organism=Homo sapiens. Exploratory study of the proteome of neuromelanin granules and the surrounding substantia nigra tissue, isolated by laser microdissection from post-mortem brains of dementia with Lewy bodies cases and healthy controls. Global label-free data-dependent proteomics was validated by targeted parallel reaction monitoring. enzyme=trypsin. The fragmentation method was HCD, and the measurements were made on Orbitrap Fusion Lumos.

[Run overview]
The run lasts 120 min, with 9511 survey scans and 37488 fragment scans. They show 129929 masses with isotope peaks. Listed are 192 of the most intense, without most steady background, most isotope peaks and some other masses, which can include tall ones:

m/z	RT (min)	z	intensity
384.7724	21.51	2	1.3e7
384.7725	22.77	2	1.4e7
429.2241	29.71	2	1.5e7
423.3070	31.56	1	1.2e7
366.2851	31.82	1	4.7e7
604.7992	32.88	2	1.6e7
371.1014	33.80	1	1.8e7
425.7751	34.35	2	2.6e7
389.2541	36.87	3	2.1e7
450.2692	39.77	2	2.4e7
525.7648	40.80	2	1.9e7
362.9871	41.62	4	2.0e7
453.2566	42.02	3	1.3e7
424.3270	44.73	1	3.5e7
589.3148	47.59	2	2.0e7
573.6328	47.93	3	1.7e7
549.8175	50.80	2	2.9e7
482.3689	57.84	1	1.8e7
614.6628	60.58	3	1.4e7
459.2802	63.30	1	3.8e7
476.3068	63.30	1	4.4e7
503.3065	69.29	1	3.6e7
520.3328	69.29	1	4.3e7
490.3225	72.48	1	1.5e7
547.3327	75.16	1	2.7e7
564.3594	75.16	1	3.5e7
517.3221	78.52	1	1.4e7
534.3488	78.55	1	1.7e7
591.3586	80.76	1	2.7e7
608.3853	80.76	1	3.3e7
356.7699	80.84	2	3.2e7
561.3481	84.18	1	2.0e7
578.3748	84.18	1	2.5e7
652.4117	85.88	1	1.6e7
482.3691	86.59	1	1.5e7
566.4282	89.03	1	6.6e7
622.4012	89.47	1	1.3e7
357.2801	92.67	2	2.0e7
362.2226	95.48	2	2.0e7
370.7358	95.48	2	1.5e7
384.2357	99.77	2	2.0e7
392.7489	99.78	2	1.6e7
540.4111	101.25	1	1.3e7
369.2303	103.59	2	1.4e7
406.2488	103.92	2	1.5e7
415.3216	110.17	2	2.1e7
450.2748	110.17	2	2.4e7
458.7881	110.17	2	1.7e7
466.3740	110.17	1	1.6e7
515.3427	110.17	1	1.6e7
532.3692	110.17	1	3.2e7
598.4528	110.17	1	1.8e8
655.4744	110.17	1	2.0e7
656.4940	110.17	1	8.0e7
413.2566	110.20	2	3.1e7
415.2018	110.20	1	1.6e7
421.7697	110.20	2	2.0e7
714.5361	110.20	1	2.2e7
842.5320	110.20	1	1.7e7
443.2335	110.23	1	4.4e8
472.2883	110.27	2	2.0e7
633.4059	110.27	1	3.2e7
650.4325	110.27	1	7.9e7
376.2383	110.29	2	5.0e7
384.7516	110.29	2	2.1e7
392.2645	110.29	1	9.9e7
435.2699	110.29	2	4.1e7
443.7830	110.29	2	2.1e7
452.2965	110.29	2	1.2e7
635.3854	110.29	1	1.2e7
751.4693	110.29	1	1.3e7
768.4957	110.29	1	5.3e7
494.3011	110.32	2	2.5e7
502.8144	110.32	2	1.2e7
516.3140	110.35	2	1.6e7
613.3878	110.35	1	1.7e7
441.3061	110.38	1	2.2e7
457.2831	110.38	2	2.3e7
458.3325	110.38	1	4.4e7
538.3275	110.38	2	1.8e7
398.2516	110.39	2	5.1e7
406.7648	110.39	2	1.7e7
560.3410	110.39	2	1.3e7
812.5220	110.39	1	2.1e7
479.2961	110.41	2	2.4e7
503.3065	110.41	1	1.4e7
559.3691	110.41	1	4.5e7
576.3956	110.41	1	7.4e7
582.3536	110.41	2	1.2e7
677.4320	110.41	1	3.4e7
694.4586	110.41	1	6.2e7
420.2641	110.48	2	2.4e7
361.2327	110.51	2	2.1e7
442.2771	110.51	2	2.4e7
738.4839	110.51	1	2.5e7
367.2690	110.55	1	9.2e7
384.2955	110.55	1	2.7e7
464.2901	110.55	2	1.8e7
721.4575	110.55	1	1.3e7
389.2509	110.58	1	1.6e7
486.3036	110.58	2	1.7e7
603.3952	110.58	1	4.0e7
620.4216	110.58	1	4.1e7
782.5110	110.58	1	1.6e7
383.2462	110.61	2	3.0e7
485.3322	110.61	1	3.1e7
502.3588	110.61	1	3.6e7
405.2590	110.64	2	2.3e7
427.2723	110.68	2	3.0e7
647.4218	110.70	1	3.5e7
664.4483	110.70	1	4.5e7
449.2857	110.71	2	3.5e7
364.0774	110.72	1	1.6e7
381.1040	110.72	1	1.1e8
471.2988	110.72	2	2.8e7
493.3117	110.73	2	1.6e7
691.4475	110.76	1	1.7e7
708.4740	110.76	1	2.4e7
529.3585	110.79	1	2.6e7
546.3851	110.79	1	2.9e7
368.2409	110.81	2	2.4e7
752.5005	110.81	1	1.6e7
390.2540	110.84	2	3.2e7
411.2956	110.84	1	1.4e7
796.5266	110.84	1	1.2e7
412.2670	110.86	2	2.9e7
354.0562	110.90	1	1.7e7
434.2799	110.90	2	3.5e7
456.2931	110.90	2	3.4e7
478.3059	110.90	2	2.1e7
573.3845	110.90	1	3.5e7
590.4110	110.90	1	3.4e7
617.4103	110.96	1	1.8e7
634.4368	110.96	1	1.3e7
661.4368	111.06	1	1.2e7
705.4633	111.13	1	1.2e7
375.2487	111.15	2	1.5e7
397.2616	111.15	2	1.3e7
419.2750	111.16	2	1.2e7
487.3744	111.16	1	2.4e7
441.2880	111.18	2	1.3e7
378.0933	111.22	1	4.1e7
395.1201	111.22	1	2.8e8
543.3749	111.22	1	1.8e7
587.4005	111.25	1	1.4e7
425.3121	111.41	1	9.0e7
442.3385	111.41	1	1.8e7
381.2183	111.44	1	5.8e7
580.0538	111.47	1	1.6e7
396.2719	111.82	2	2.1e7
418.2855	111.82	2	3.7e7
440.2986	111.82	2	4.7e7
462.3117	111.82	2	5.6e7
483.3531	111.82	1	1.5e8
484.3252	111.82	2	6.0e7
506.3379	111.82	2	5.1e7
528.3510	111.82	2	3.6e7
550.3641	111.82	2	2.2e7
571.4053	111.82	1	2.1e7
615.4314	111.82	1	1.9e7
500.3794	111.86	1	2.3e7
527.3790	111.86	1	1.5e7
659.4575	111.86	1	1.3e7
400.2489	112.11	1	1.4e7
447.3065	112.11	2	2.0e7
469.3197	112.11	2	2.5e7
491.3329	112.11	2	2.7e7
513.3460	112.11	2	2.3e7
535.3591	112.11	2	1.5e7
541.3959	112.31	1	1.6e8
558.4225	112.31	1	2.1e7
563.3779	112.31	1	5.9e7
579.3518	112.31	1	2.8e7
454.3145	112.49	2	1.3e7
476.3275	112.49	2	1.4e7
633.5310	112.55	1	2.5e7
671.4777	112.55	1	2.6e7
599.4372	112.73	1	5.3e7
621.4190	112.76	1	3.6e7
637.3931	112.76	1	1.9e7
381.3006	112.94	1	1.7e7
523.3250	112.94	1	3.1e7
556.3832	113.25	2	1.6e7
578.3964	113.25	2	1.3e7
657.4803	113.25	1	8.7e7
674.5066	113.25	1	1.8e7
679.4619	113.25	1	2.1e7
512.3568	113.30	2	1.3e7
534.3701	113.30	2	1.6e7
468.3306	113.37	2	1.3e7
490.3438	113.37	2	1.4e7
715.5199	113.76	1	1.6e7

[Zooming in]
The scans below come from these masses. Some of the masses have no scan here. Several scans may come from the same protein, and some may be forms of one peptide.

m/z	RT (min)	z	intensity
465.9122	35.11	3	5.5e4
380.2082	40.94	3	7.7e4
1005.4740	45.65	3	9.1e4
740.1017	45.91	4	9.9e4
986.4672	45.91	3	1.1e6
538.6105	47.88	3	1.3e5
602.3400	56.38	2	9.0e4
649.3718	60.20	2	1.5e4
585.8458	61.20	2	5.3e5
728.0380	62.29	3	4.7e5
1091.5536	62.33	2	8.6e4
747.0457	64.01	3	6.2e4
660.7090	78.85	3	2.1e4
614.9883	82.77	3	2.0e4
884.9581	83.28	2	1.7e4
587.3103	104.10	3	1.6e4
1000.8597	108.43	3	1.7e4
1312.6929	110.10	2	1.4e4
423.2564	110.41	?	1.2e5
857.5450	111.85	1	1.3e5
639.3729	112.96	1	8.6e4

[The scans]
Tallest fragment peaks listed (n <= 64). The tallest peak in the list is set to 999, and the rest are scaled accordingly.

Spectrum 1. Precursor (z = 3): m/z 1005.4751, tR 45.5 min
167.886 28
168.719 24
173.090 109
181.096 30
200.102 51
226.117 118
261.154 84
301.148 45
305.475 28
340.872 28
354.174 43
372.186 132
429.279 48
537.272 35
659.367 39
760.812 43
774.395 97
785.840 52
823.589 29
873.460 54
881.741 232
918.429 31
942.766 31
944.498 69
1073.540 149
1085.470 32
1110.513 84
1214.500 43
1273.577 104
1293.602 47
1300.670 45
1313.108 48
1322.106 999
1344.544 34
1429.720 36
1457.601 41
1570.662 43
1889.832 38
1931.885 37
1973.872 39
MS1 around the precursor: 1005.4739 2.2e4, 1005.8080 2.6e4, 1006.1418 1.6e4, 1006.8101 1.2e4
Putative peptide: ATAQPPTETGESSQAEENIEAVDETK(+57.02)PK - 35%
Peaks accounted for: y3 = 429.279, y5 = 659.367, y6 = 774.395, y7 = 873.460, y8 = 944.498, y9 = 1073.540, y9(2+) = 537.272, y11 = 1300.670, y12 = 1429.720, y17 = 1931.885, y23(2+) = 1273.577, y24(2+) = 1322.106, b2 = 173.090, b4 = 372.186, y24-18(2+) = 1313.108, b3-18 = 226.117, b4-18 = 354.174, internal AQ = 200.102, internal TAQ = 301.148

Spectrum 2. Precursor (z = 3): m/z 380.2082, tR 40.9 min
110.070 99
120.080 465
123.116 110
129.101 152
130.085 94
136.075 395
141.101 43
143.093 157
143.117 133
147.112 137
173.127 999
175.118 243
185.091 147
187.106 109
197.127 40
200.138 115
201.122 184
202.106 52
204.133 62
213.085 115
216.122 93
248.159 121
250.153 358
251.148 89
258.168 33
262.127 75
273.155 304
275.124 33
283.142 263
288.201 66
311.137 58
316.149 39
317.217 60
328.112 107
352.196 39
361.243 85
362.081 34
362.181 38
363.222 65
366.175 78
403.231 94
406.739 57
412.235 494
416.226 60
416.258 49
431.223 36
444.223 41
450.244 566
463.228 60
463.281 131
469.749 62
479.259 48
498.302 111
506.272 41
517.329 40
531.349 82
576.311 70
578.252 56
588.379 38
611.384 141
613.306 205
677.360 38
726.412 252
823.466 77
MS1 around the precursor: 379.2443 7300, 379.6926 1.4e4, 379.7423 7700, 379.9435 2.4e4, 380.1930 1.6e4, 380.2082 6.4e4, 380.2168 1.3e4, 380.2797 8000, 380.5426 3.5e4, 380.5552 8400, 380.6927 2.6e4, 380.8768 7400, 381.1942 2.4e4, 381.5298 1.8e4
Putative peptide: SLDPDLHLTK - 99%
Peaks accounted for: y1 = 147.112, y2 = 248.159, y3 = 361.243, y4 = 498.302, y5 = 611.384, y6 = 726.412, y7 = 823.466, y7(2+) = 412.235, y8(2+) = 469.749, b2 = 201.122, b3 = 316.149, y1-18 = 129.101, y1-17 = 130.085, y7-18(2+) = 403.231, a2 = 173.127, internal DPD = 328.112, internal HLT = 352.196, internal DLH = 366.175, internal PDLH = 463.228, internal DLHL = 479.259, internal PDLHL = 576.311, internal PDLHLT = 677.360, imm H = 110.070

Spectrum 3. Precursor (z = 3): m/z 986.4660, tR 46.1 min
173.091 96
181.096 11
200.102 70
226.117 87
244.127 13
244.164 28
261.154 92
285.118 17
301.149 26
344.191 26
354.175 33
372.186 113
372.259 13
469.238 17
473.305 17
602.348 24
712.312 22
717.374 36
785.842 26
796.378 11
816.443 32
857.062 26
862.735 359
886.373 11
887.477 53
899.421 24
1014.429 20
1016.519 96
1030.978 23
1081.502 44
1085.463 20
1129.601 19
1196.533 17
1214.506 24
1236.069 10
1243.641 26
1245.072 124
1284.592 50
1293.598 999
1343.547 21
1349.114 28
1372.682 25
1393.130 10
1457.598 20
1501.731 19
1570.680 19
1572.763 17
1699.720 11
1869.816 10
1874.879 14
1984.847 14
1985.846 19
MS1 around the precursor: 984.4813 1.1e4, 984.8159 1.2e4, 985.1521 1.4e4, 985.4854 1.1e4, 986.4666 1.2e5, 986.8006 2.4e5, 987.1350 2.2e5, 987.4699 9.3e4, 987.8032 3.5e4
Putative peptide: ATAQPPTETGESSQAEENIEAVDETKPK - 99%
Peaks accounted for: y2 = 244.164, y3 = 372.259, y4 = 473.305, y5 = 602.348, y6 = 717.374, y7 = 816.443, y8 = 887.477, y9 = 1016.519, y10 = 1129.601, y11 = 1243.641, y12 = 1372.682, y13 = 1501.731, y14 = 1572.763, y17 = 1874.879, y19(2+) = 1030.978, y20(2+) = 1081.502, y23(2+) = 1245.072, y24(2+) = 1293.598, b2 = 173.091, b3 = 244.127, b4 = 372.186, b5 = 469.238, b8 = 796.378, y23-18(2+) = 1236.069, y24-18(2+) = 1284.592, b3-18 = 226.117, b4-18 = 354.175, a4 = 344.191, internal AQ = 200.102, internal TAQ = 301.149

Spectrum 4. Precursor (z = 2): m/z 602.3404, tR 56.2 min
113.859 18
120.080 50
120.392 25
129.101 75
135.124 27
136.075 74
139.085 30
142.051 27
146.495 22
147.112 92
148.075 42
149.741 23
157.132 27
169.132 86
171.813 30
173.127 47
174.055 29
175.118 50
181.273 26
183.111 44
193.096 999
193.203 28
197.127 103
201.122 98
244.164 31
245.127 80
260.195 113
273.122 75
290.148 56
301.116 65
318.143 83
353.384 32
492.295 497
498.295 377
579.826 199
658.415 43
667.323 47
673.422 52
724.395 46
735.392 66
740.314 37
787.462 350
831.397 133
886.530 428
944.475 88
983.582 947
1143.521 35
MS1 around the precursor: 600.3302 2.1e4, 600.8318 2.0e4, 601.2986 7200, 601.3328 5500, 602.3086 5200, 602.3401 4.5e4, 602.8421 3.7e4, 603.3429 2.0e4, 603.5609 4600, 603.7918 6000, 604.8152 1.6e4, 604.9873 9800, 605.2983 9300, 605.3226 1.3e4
Putative peptide: (+57.02)-YPVNSVNILK - 80%
Peaks accounted for: y1 = 147.112, y2 = 260.195, y6 = 673.422, y7 = 787.462, y8 = 886.530, y9 = 983.582, y9(2+) = 492.295, b2 = 318.143, b7 = 831.397, b8 = 944.475, y1-18 = 129.101, a1 = 193.096, a2 = 290.148, internal PV-28 = 169.132, internal PV = 197.127, imm Y = 136.075

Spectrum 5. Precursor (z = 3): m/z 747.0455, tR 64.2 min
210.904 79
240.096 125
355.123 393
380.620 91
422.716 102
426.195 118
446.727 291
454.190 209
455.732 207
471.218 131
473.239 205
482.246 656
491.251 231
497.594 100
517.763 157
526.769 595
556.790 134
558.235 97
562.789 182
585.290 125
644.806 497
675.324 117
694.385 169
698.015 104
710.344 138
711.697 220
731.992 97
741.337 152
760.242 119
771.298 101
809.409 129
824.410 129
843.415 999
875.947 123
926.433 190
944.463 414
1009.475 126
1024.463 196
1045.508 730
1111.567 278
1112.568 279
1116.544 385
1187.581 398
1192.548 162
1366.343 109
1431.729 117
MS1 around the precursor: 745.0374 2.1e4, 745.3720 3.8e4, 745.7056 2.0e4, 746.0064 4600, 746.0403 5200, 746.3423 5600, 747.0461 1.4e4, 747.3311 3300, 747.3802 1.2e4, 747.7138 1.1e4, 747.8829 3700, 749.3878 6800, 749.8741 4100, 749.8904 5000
Putative peptide: unassigned

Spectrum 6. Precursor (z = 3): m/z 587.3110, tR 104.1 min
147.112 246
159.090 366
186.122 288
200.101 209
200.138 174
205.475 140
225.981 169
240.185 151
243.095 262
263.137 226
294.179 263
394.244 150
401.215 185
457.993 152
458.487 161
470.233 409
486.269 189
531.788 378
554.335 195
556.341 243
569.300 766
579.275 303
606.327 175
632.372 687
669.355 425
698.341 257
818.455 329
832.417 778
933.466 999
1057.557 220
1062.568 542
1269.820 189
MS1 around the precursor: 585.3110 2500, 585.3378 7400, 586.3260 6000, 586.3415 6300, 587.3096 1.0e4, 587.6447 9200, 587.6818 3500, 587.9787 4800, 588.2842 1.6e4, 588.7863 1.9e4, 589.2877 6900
Putative peptide: (+57.02)-AAGVNVEPFWPGLFAK - 35%
Peaks accounted for: y1 = 147.112, y6 = 632.372, y7 = 818.455, y9 = 1062.568, y9(2+) = 531.788, b2 = 200.101, b5 = 470.233, b6 = 569.300, b7 = 698.341, y2-18 = 200.138, y7-17(2+) = 401.215, internal PGLFA = 486.269, imm W = 159.090

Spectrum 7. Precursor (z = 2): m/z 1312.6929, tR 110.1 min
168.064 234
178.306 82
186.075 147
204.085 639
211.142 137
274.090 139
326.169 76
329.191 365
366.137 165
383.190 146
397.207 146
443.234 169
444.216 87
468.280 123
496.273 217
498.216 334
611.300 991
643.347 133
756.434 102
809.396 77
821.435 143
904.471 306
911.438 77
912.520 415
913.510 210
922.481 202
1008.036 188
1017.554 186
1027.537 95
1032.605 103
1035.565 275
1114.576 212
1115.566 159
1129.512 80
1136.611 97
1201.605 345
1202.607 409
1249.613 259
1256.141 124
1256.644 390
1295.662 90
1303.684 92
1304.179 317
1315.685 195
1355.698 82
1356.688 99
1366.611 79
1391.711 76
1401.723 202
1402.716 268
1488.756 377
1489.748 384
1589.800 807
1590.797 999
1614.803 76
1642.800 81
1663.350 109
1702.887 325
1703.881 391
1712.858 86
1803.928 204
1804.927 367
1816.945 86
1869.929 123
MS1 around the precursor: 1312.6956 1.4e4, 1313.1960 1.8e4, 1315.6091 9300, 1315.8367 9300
Putative peptide: IPADVDPLTITSSLSSDGVLTVNGPR - 99%
Peaks accounted for: y3 = 329.191, y4 = 443.234, y6 = 643.347, y7 = 756.434, y9 = 912.520, y10 = 1027.537, y11 = 1114.576, y12 = 1201.605, y14 = 1401.723, y15 = 1488.756, y16 = 1589.800, y17 = 1702.887, y18 = 1803.928, y25(2+) = 1256.141, b2 = 211.142, b4 = 397.207, b5 = 496.273, b6 = 611.300, b8 = 821.435, b9 = 922.481, b10 = 1035.565, b11 = 1136.611, b17 = 1712.858, b9-18 = 904.471, b10-18 = 1017.554, a5 = 468.280, precursor-18(2+) = 1303.684, precursor-17(2+) = 1304.179, internal DPL = 326.169, internal PADV = 383.190, internal PADVD = 498.216, y12+i = 1202.607, y14+i = 1402.716, y15+i = 1489.748, y16+i = 1590.797, y17+i = 1703.881, y18+i = 1804.927

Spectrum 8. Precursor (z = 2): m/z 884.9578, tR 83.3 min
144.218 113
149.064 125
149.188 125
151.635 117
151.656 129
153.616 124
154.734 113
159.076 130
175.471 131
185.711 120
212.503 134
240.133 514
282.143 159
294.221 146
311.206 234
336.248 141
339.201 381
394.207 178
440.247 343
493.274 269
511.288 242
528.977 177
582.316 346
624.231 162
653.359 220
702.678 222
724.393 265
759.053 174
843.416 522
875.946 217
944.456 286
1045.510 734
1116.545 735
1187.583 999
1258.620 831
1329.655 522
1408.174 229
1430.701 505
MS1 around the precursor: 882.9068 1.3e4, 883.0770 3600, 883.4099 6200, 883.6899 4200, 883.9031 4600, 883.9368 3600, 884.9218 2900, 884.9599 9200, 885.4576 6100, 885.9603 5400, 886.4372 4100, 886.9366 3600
Putative peptide: PAAVTAAAATTPAAEDAAAK - 90%
Peaks accounted for: y9 = 843.416, y10 = 944.456, y11 = 1045.510, y12 = 1116.545, y13 = 1187.583, y14 = 1258.620, y15 = 1329.655, y16 = 1430.701, b3 = 240.133, b4 = 339.201, b5 = 440.247, b6 = 511.288, b7 = 582.316, b8 = 653.359, b9 = 724.393, b6-18 = 493.274, a4 = 311.206, precursor-18(2+) = 875.946

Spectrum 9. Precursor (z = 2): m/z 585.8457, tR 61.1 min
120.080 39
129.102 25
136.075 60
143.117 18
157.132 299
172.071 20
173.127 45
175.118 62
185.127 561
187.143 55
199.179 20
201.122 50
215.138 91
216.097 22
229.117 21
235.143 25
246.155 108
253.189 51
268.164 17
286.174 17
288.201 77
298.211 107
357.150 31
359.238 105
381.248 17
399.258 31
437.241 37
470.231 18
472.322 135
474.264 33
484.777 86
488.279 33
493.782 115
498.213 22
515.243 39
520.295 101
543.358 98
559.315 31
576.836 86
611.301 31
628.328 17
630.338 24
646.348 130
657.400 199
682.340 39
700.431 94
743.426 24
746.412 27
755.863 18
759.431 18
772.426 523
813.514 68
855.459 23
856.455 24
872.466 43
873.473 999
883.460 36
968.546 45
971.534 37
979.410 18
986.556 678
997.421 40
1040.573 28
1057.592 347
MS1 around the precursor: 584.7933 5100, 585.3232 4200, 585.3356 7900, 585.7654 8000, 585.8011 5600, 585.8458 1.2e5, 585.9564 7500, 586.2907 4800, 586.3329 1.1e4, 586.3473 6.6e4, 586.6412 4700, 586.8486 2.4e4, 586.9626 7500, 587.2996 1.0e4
Putative peptide: IALTDNALIAR - 99%
Peaks accounted for: y1 = 175.118, y2 = 246.155, y3 = 359.238, y4 = 472.322, y5 = 543.358, y6 = 657.400, y7 = 772.426, y8 = 873.473, y8(2+) = 437.241, y9 = 986.556, y9(2+) = 493.782, y10 = 1057.592, b2 = 185.127, b3 = 298.211, b4 = 399.258, b6 = 628.328, y8-18 = 855.459, y8-17 = 856.455, y9-18 = 968.546, y9-18(2+) = 484.777, y10-17 = 1040.573, y10-18(2+) = 520.295, b4-18 = 381.248, b6-17 = 611.301, b7-17 = 682.340, a2 = 157.132, precursor-18(2+) = 576.836, internal LT-28 = 187.143, internal LT = 215.138, internal ALT-18 = 268.164, internal ALT = 286.174

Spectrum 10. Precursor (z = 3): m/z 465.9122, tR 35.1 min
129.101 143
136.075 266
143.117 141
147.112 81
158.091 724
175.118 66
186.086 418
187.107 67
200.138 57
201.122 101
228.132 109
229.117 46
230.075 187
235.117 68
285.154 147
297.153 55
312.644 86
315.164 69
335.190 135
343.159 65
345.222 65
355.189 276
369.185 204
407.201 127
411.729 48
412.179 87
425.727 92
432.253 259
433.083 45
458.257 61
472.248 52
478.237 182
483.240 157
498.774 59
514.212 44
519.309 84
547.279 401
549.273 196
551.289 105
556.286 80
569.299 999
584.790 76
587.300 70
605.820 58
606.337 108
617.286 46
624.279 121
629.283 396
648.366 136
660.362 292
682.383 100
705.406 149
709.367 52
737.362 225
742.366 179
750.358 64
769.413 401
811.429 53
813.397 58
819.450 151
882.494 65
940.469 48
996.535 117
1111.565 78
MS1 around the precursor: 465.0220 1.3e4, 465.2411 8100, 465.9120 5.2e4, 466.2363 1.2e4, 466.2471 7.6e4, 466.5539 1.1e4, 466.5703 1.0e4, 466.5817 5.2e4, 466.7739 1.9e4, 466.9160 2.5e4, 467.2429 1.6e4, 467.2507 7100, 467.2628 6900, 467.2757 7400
Putative peptide: (+57.02)-GAVDGGLSIPHSTK - 70%
Peaks accounted for: y1 = 147.112, y3 = 335.190, y4 = 472.248, y5 = 569.299, y6 = 682.383, y7 = 769.413, y8 = 882.494, y10 = 996.535, y10(2+) = 498.774, y11 = 1111.565, y11(2+) = 556.286, y12(2+) = 605.820, b2 = 186.086, b3 = 285.154, y1-18 = 129.101, y5-18 = 551.289, y11-18(2+) = 547.279, a2 = 158.091, internal LS = 201.122, internal GGL = 228.132, internal DGG = 230.075, internal PH = 235.117, internal GGLS = 315.164, internal AVDG = 343.159

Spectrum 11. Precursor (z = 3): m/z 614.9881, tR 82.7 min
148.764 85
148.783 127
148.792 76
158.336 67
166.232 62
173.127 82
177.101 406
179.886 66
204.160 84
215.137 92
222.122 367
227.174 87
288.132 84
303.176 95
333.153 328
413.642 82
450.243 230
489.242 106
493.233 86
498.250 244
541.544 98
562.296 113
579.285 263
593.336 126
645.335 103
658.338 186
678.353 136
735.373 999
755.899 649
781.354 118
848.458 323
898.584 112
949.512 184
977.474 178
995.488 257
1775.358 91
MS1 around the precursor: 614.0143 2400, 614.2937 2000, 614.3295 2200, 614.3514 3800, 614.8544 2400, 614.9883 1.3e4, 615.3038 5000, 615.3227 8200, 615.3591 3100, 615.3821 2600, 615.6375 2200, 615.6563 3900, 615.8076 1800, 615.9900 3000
Putative peptide: (+57.02)-FQPVHDLTIGVEFGAR - 65%
Peaks accounted for: y3 = 303.176, y4 = 450.243, y5 = 579.285, y6 = 678.353, y7 = 735.373, y8 = 848.458, y9 = 949.512, y14(2+) = 755.899, b2 = 333.153, b6 = 781.354, b8 = 995.488, b8(2+) = 498.250, b8-18 = 977.474, b8-18(2+) = 489.242, a1 = 177.101, internal LT = 215.137, internal PVHDL = 562.296

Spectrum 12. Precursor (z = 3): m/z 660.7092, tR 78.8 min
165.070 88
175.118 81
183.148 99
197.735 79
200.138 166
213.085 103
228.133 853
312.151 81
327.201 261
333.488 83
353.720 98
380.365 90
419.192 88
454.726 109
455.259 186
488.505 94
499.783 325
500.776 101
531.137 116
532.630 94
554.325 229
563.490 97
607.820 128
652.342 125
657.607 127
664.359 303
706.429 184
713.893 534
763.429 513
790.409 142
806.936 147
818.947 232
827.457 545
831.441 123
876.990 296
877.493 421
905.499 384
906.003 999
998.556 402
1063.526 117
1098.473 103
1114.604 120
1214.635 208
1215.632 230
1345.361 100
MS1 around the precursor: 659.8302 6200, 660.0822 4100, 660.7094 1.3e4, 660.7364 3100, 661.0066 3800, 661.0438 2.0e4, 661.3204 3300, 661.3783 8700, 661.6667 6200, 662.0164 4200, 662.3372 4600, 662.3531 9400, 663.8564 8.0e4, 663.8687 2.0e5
Putative peptide: (+57.02)-LGVQVVITDPEKLDQIR - 85%
Peaks accounted for: y1 = 175.118, y8 = 998.556, y8(2+) = 499.783, y10 = 1214.635, y10(2+) = 607.820, y11(2+) = 664.359, y12(2+) = 713.893, y13(2+) = 763.429, y14(2+) = 827.457, y15(2+) = 876.990, y16(2+) = 905.499, b2 = 228.133, b3 = 327.201, b4 = 455.259, b5 = 554.325, y14-17(2+) = 818.947, a2 = 200.138, internal DP = 213.085, y15(2+)+i = 877.493, y10+i = 1215.632

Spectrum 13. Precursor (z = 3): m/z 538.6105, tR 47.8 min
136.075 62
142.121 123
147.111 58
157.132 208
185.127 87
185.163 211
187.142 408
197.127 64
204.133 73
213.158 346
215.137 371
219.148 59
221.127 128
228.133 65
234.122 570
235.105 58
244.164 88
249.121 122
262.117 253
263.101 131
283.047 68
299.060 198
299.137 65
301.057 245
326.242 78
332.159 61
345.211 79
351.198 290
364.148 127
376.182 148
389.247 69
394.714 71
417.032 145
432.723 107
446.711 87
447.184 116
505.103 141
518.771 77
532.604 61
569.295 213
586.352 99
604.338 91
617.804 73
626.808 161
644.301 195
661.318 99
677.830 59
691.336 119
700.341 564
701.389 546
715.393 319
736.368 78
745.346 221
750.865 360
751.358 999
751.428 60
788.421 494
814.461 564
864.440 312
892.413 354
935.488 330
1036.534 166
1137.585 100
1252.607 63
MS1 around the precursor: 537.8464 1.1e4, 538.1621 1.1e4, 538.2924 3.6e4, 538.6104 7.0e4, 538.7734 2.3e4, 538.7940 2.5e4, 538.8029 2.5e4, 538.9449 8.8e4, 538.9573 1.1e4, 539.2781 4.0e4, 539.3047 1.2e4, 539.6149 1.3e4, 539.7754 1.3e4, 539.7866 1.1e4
Putative peptide: LTFDTTFSPNTGKK(+57.02) - 40%; or LTFDTTFSPNTGK(+57.02)K - 35%
These differ only in where the modification sits.
Fragments explained for the leading candidate: y1 = 204.133, y3 = 389.247, y5 = 604.338, y6 = 701.389, y6(2+) = 351.198, y7 = 788.421, y7(2+) = 394.714, y8 = 935.488, y9 = 1036.534, y9(2+) = 518.771, y10 = 1137.585, y10(2+) = 569.295, y11 = 1252.607, y11(2+) = 626.808, y12(2+) = 700.341, y13(2+) = 750.865, b2 = 215.137, y11-18(2+) = 617.804, y12-18(2+) = 691.336, b2-18 = 197.127, b6-18 = 661.318, a2 = 187.142, precursor-18(3+) = 532.604, internal FSP = 332.159, internal TFD = 364.148

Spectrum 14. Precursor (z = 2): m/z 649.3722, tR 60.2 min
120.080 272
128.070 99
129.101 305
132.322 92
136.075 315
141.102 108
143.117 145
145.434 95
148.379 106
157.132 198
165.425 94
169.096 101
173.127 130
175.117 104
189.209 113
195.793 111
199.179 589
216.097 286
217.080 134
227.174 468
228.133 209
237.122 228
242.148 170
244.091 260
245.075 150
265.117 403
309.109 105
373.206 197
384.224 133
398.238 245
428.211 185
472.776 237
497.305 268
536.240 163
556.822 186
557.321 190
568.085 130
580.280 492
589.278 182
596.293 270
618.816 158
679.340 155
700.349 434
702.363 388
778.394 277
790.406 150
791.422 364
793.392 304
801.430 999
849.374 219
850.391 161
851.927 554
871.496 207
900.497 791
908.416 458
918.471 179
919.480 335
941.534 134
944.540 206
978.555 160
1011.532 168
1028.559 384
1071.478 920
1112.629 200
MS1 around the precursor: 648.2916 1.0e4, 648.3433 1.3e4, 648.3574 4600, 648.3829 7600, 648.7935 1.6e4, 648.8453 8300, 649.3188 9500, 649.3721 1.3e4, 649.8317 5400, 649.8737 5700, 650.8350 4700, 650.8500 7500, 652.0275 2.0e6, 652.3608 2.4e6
Putative peptide: LGVQVVITDPEK - 99%
Peaks accounted for: y3 = 373.206, y5 = 589.278, y6 = 702.363, y7 = 801.430, y8 = 900.497, y9 = 1028.559, b4 = 398.238, b5 = 497.305, y1-18 = 129.101, y9-17 = 1011.532, a2 = 143.117, internal GVQV = 384.224

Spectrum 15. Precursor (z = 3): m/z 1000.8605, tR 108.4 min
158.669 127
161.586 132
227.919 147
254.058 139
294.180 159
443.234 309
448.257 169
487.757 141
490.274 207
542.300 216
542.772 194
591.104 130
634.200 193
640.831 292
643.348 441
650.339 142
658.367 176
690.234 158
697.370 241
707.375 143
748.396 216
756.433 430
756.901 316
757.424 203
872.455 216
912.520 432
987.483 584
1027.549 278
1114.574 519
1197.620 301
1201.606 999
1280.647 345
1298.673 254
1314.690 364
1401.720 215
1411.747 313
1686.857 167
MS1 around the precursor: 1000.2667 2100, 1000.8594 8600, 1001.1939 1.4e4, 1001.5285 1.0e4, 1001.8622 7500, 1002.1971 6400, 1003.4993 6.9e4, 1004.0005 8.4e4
Relative to scan 7, this peptide measures about 376.19 Da heavier. Recurring here: scan 7's y4, y6, y7, y9, y10, y11, y12 and y14. Moved by the same mass: that scan's b5 to 872.455 (b7 here), b6 to 987.483 (b8 here), b8 to 1197.620 (b10 here), b9 to 1298.673 (b11 here), b10 to 1411.747 (b12 here).
Putative peptide: (+57.02)-YRIPADVDPLTITSSLSSDGVLTVNGPR - 65%
Peaks accounted for: y4 = 443.234, y5 = 542.300, y6 = 643.348, y7 = 756.433, y9 = 912.520, y10 = 1027.549, y11 = 1114.574, y12 = 1201.606, y13 = 1314.690, y14 = 1401.720, b3 = 490.274, b5 = 658.367, b7 = 872.455, b8 = 987.483, b9(2+) = 542.772, b10 = 1197.620, b11 = 1298.673, b12 = 1411.747, b13(2+) = 756.901, b15 = 1686.857, b11-18 = 1280.647, b11-18(2+) = 640.831, b12-18(2+) = 697.370, b13-17(2+) = 748.396

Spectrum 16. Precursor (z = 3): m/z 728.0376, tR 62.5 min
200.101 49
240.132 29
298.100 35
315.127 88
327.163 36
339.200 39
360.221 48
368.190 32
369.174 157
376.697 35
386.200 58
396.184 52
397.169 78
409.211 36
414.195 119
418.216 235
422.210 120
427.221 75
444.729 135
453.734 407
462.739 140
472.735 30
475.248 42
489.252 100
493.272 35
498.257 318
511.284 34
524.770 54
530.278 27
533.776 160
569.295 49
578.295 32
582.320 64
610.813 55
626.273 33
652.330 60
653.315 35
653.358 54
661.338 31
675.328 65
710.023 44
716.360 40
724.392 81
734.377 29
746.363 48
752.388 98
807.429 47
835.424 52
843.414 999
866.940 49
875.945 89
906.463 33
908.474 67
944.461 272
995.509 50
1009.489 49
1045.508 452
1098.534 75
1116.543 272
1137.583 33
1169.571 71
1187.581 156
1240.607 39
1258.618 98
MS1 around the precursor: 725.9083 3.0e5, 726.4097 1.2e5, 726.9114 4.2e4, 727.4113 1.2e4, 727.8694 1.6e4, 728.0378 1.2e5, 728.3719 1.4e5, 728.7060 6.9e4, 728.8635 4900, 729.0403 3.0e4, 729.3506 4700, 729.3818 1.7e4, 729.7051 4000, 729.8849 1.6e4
Relative to scan 8, the neutral mass is about 413.19 Da heavier. Shared peaks include scan 8's y9, y10, y11, y12, y13 and y14. Moved by the same mass: scan 8's b3 to 653.315 (b7 here), b4 to 752.388 (b8 here), b7 to 995.509 (b11 here), b9 to 1137.583 (b13 here).
Putative peptide: QADVPAAVTAAAATTPAAEDAAAK - 99%
Peaks accounted for: y4 = 360.221, y5 = 475.248, y7 = 675.328, y8 = 746.363, y9 = 843.414, y9(2+) = 422.210, y10 = 944.461, y10(2+) = 472.735, y11 = 1045.508, y12 = 1116.543, y13 = 1187.581, y14 = 1258.618, b2 = 200.101, b3 = 315.127, b4 = 414.195, b7 = 653.315, b8 = 752.388, b11 = 995.509, b13 = 1137.583, y12-18 = 1098.534, y13-18 = 1169.571, y14-18 = 1240.607, y20-18(2+) = 875.945, b3-17 = 298.100, b4-18 = 396.184, b4-17 = 397.169, b8-18 = 734.377, b9-18 = 835.424, b10-18 = 906.463, a4 = 386.200, a8 = 724.392, internal PAA = 240.132, internal VPAA = 339.200, internal PAAE = 369.174, internal PAAVTA = 511.284

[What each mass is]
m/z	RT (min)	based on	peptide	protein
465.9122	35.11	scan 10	(+57.02)-GAVDGGLSIPHSTK (uncertain)	RPL5, if the peptide is right
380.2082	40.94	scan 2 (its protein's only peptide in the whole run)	SLDPDLHLTK	SLC2A6 (rests on one peptide)
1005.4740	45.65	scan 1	ATAQPPTETGESSQAEENIEAVDETK(+57.02)PK (only a guess)	GAP43, if the peptide is right
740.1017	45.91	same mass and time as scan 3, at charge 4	ATAQPPTETGESSQAEENIEAVDETKPK	GAP43
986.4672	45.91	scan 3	ATAQPPTETGESSQAEENIEAVDETKPK	GAP43
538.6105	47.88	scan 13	LTFDTTFSPNTGKK(+57.02) (only a guess)	VDAC2, if the peptide is right
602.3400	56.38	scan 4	(+57.02)-YPVNSVNILK (uncertain)	TCP1, if the peptide is right
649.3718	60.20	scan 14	LGVQVVITDPEK	TCP1
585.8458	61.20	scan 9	IALTDNALIAR	RPL7
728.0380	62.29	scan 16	QADVPAAVTAAAATTPAAEDAAAK	GAP43
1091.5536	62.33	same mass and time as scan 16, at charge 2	QADVPAAVTAAAATTPAAEDAAAK	GAP43
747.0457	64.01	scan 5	unknown	-
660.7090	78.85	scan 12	(+57.02)-LGVQVVITDPEKLDQIR	TCP1
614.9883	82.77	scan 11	(+57.02)-FQPVHDLTIGVEFGAR (uncertain)	RAB2A (or a close relative), if the peptide is right
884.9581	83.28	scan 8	PAAVTAAAATTPAAEDAAAK	GAP43
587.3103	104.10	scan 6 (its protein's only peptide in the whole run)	(+57.02)-AAGVNVEPFWPGLFAK (only a guess)	RPLP1, if the peptide is right (rests on one peptide)
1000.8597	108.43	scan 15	(+57.02)-YRIPADVDPLTITSSLSSDGVLTVNGPR (uncertain)	CRYAB, if the peptide is right
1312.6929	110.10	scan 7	IPADVDPLTITSSLSSDGVLTVNGPR	CRYAB
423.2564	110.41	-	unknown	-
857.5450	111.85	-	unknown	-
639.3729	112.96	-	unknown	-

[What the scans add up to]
- Scans 3, 8 and 16: 3 peptides of Neuromodulin (GAP43, P17677). These scans cover residues 167-218 of its 238 residues. Scan 1 may belong here too.
- Scans 12 and 14: 2 peptides of T-complex protein 1 subunit alpha (TCP1, P17987). These scans cover residues 248-264 of its 556 residues. Scan 4 may belong here too.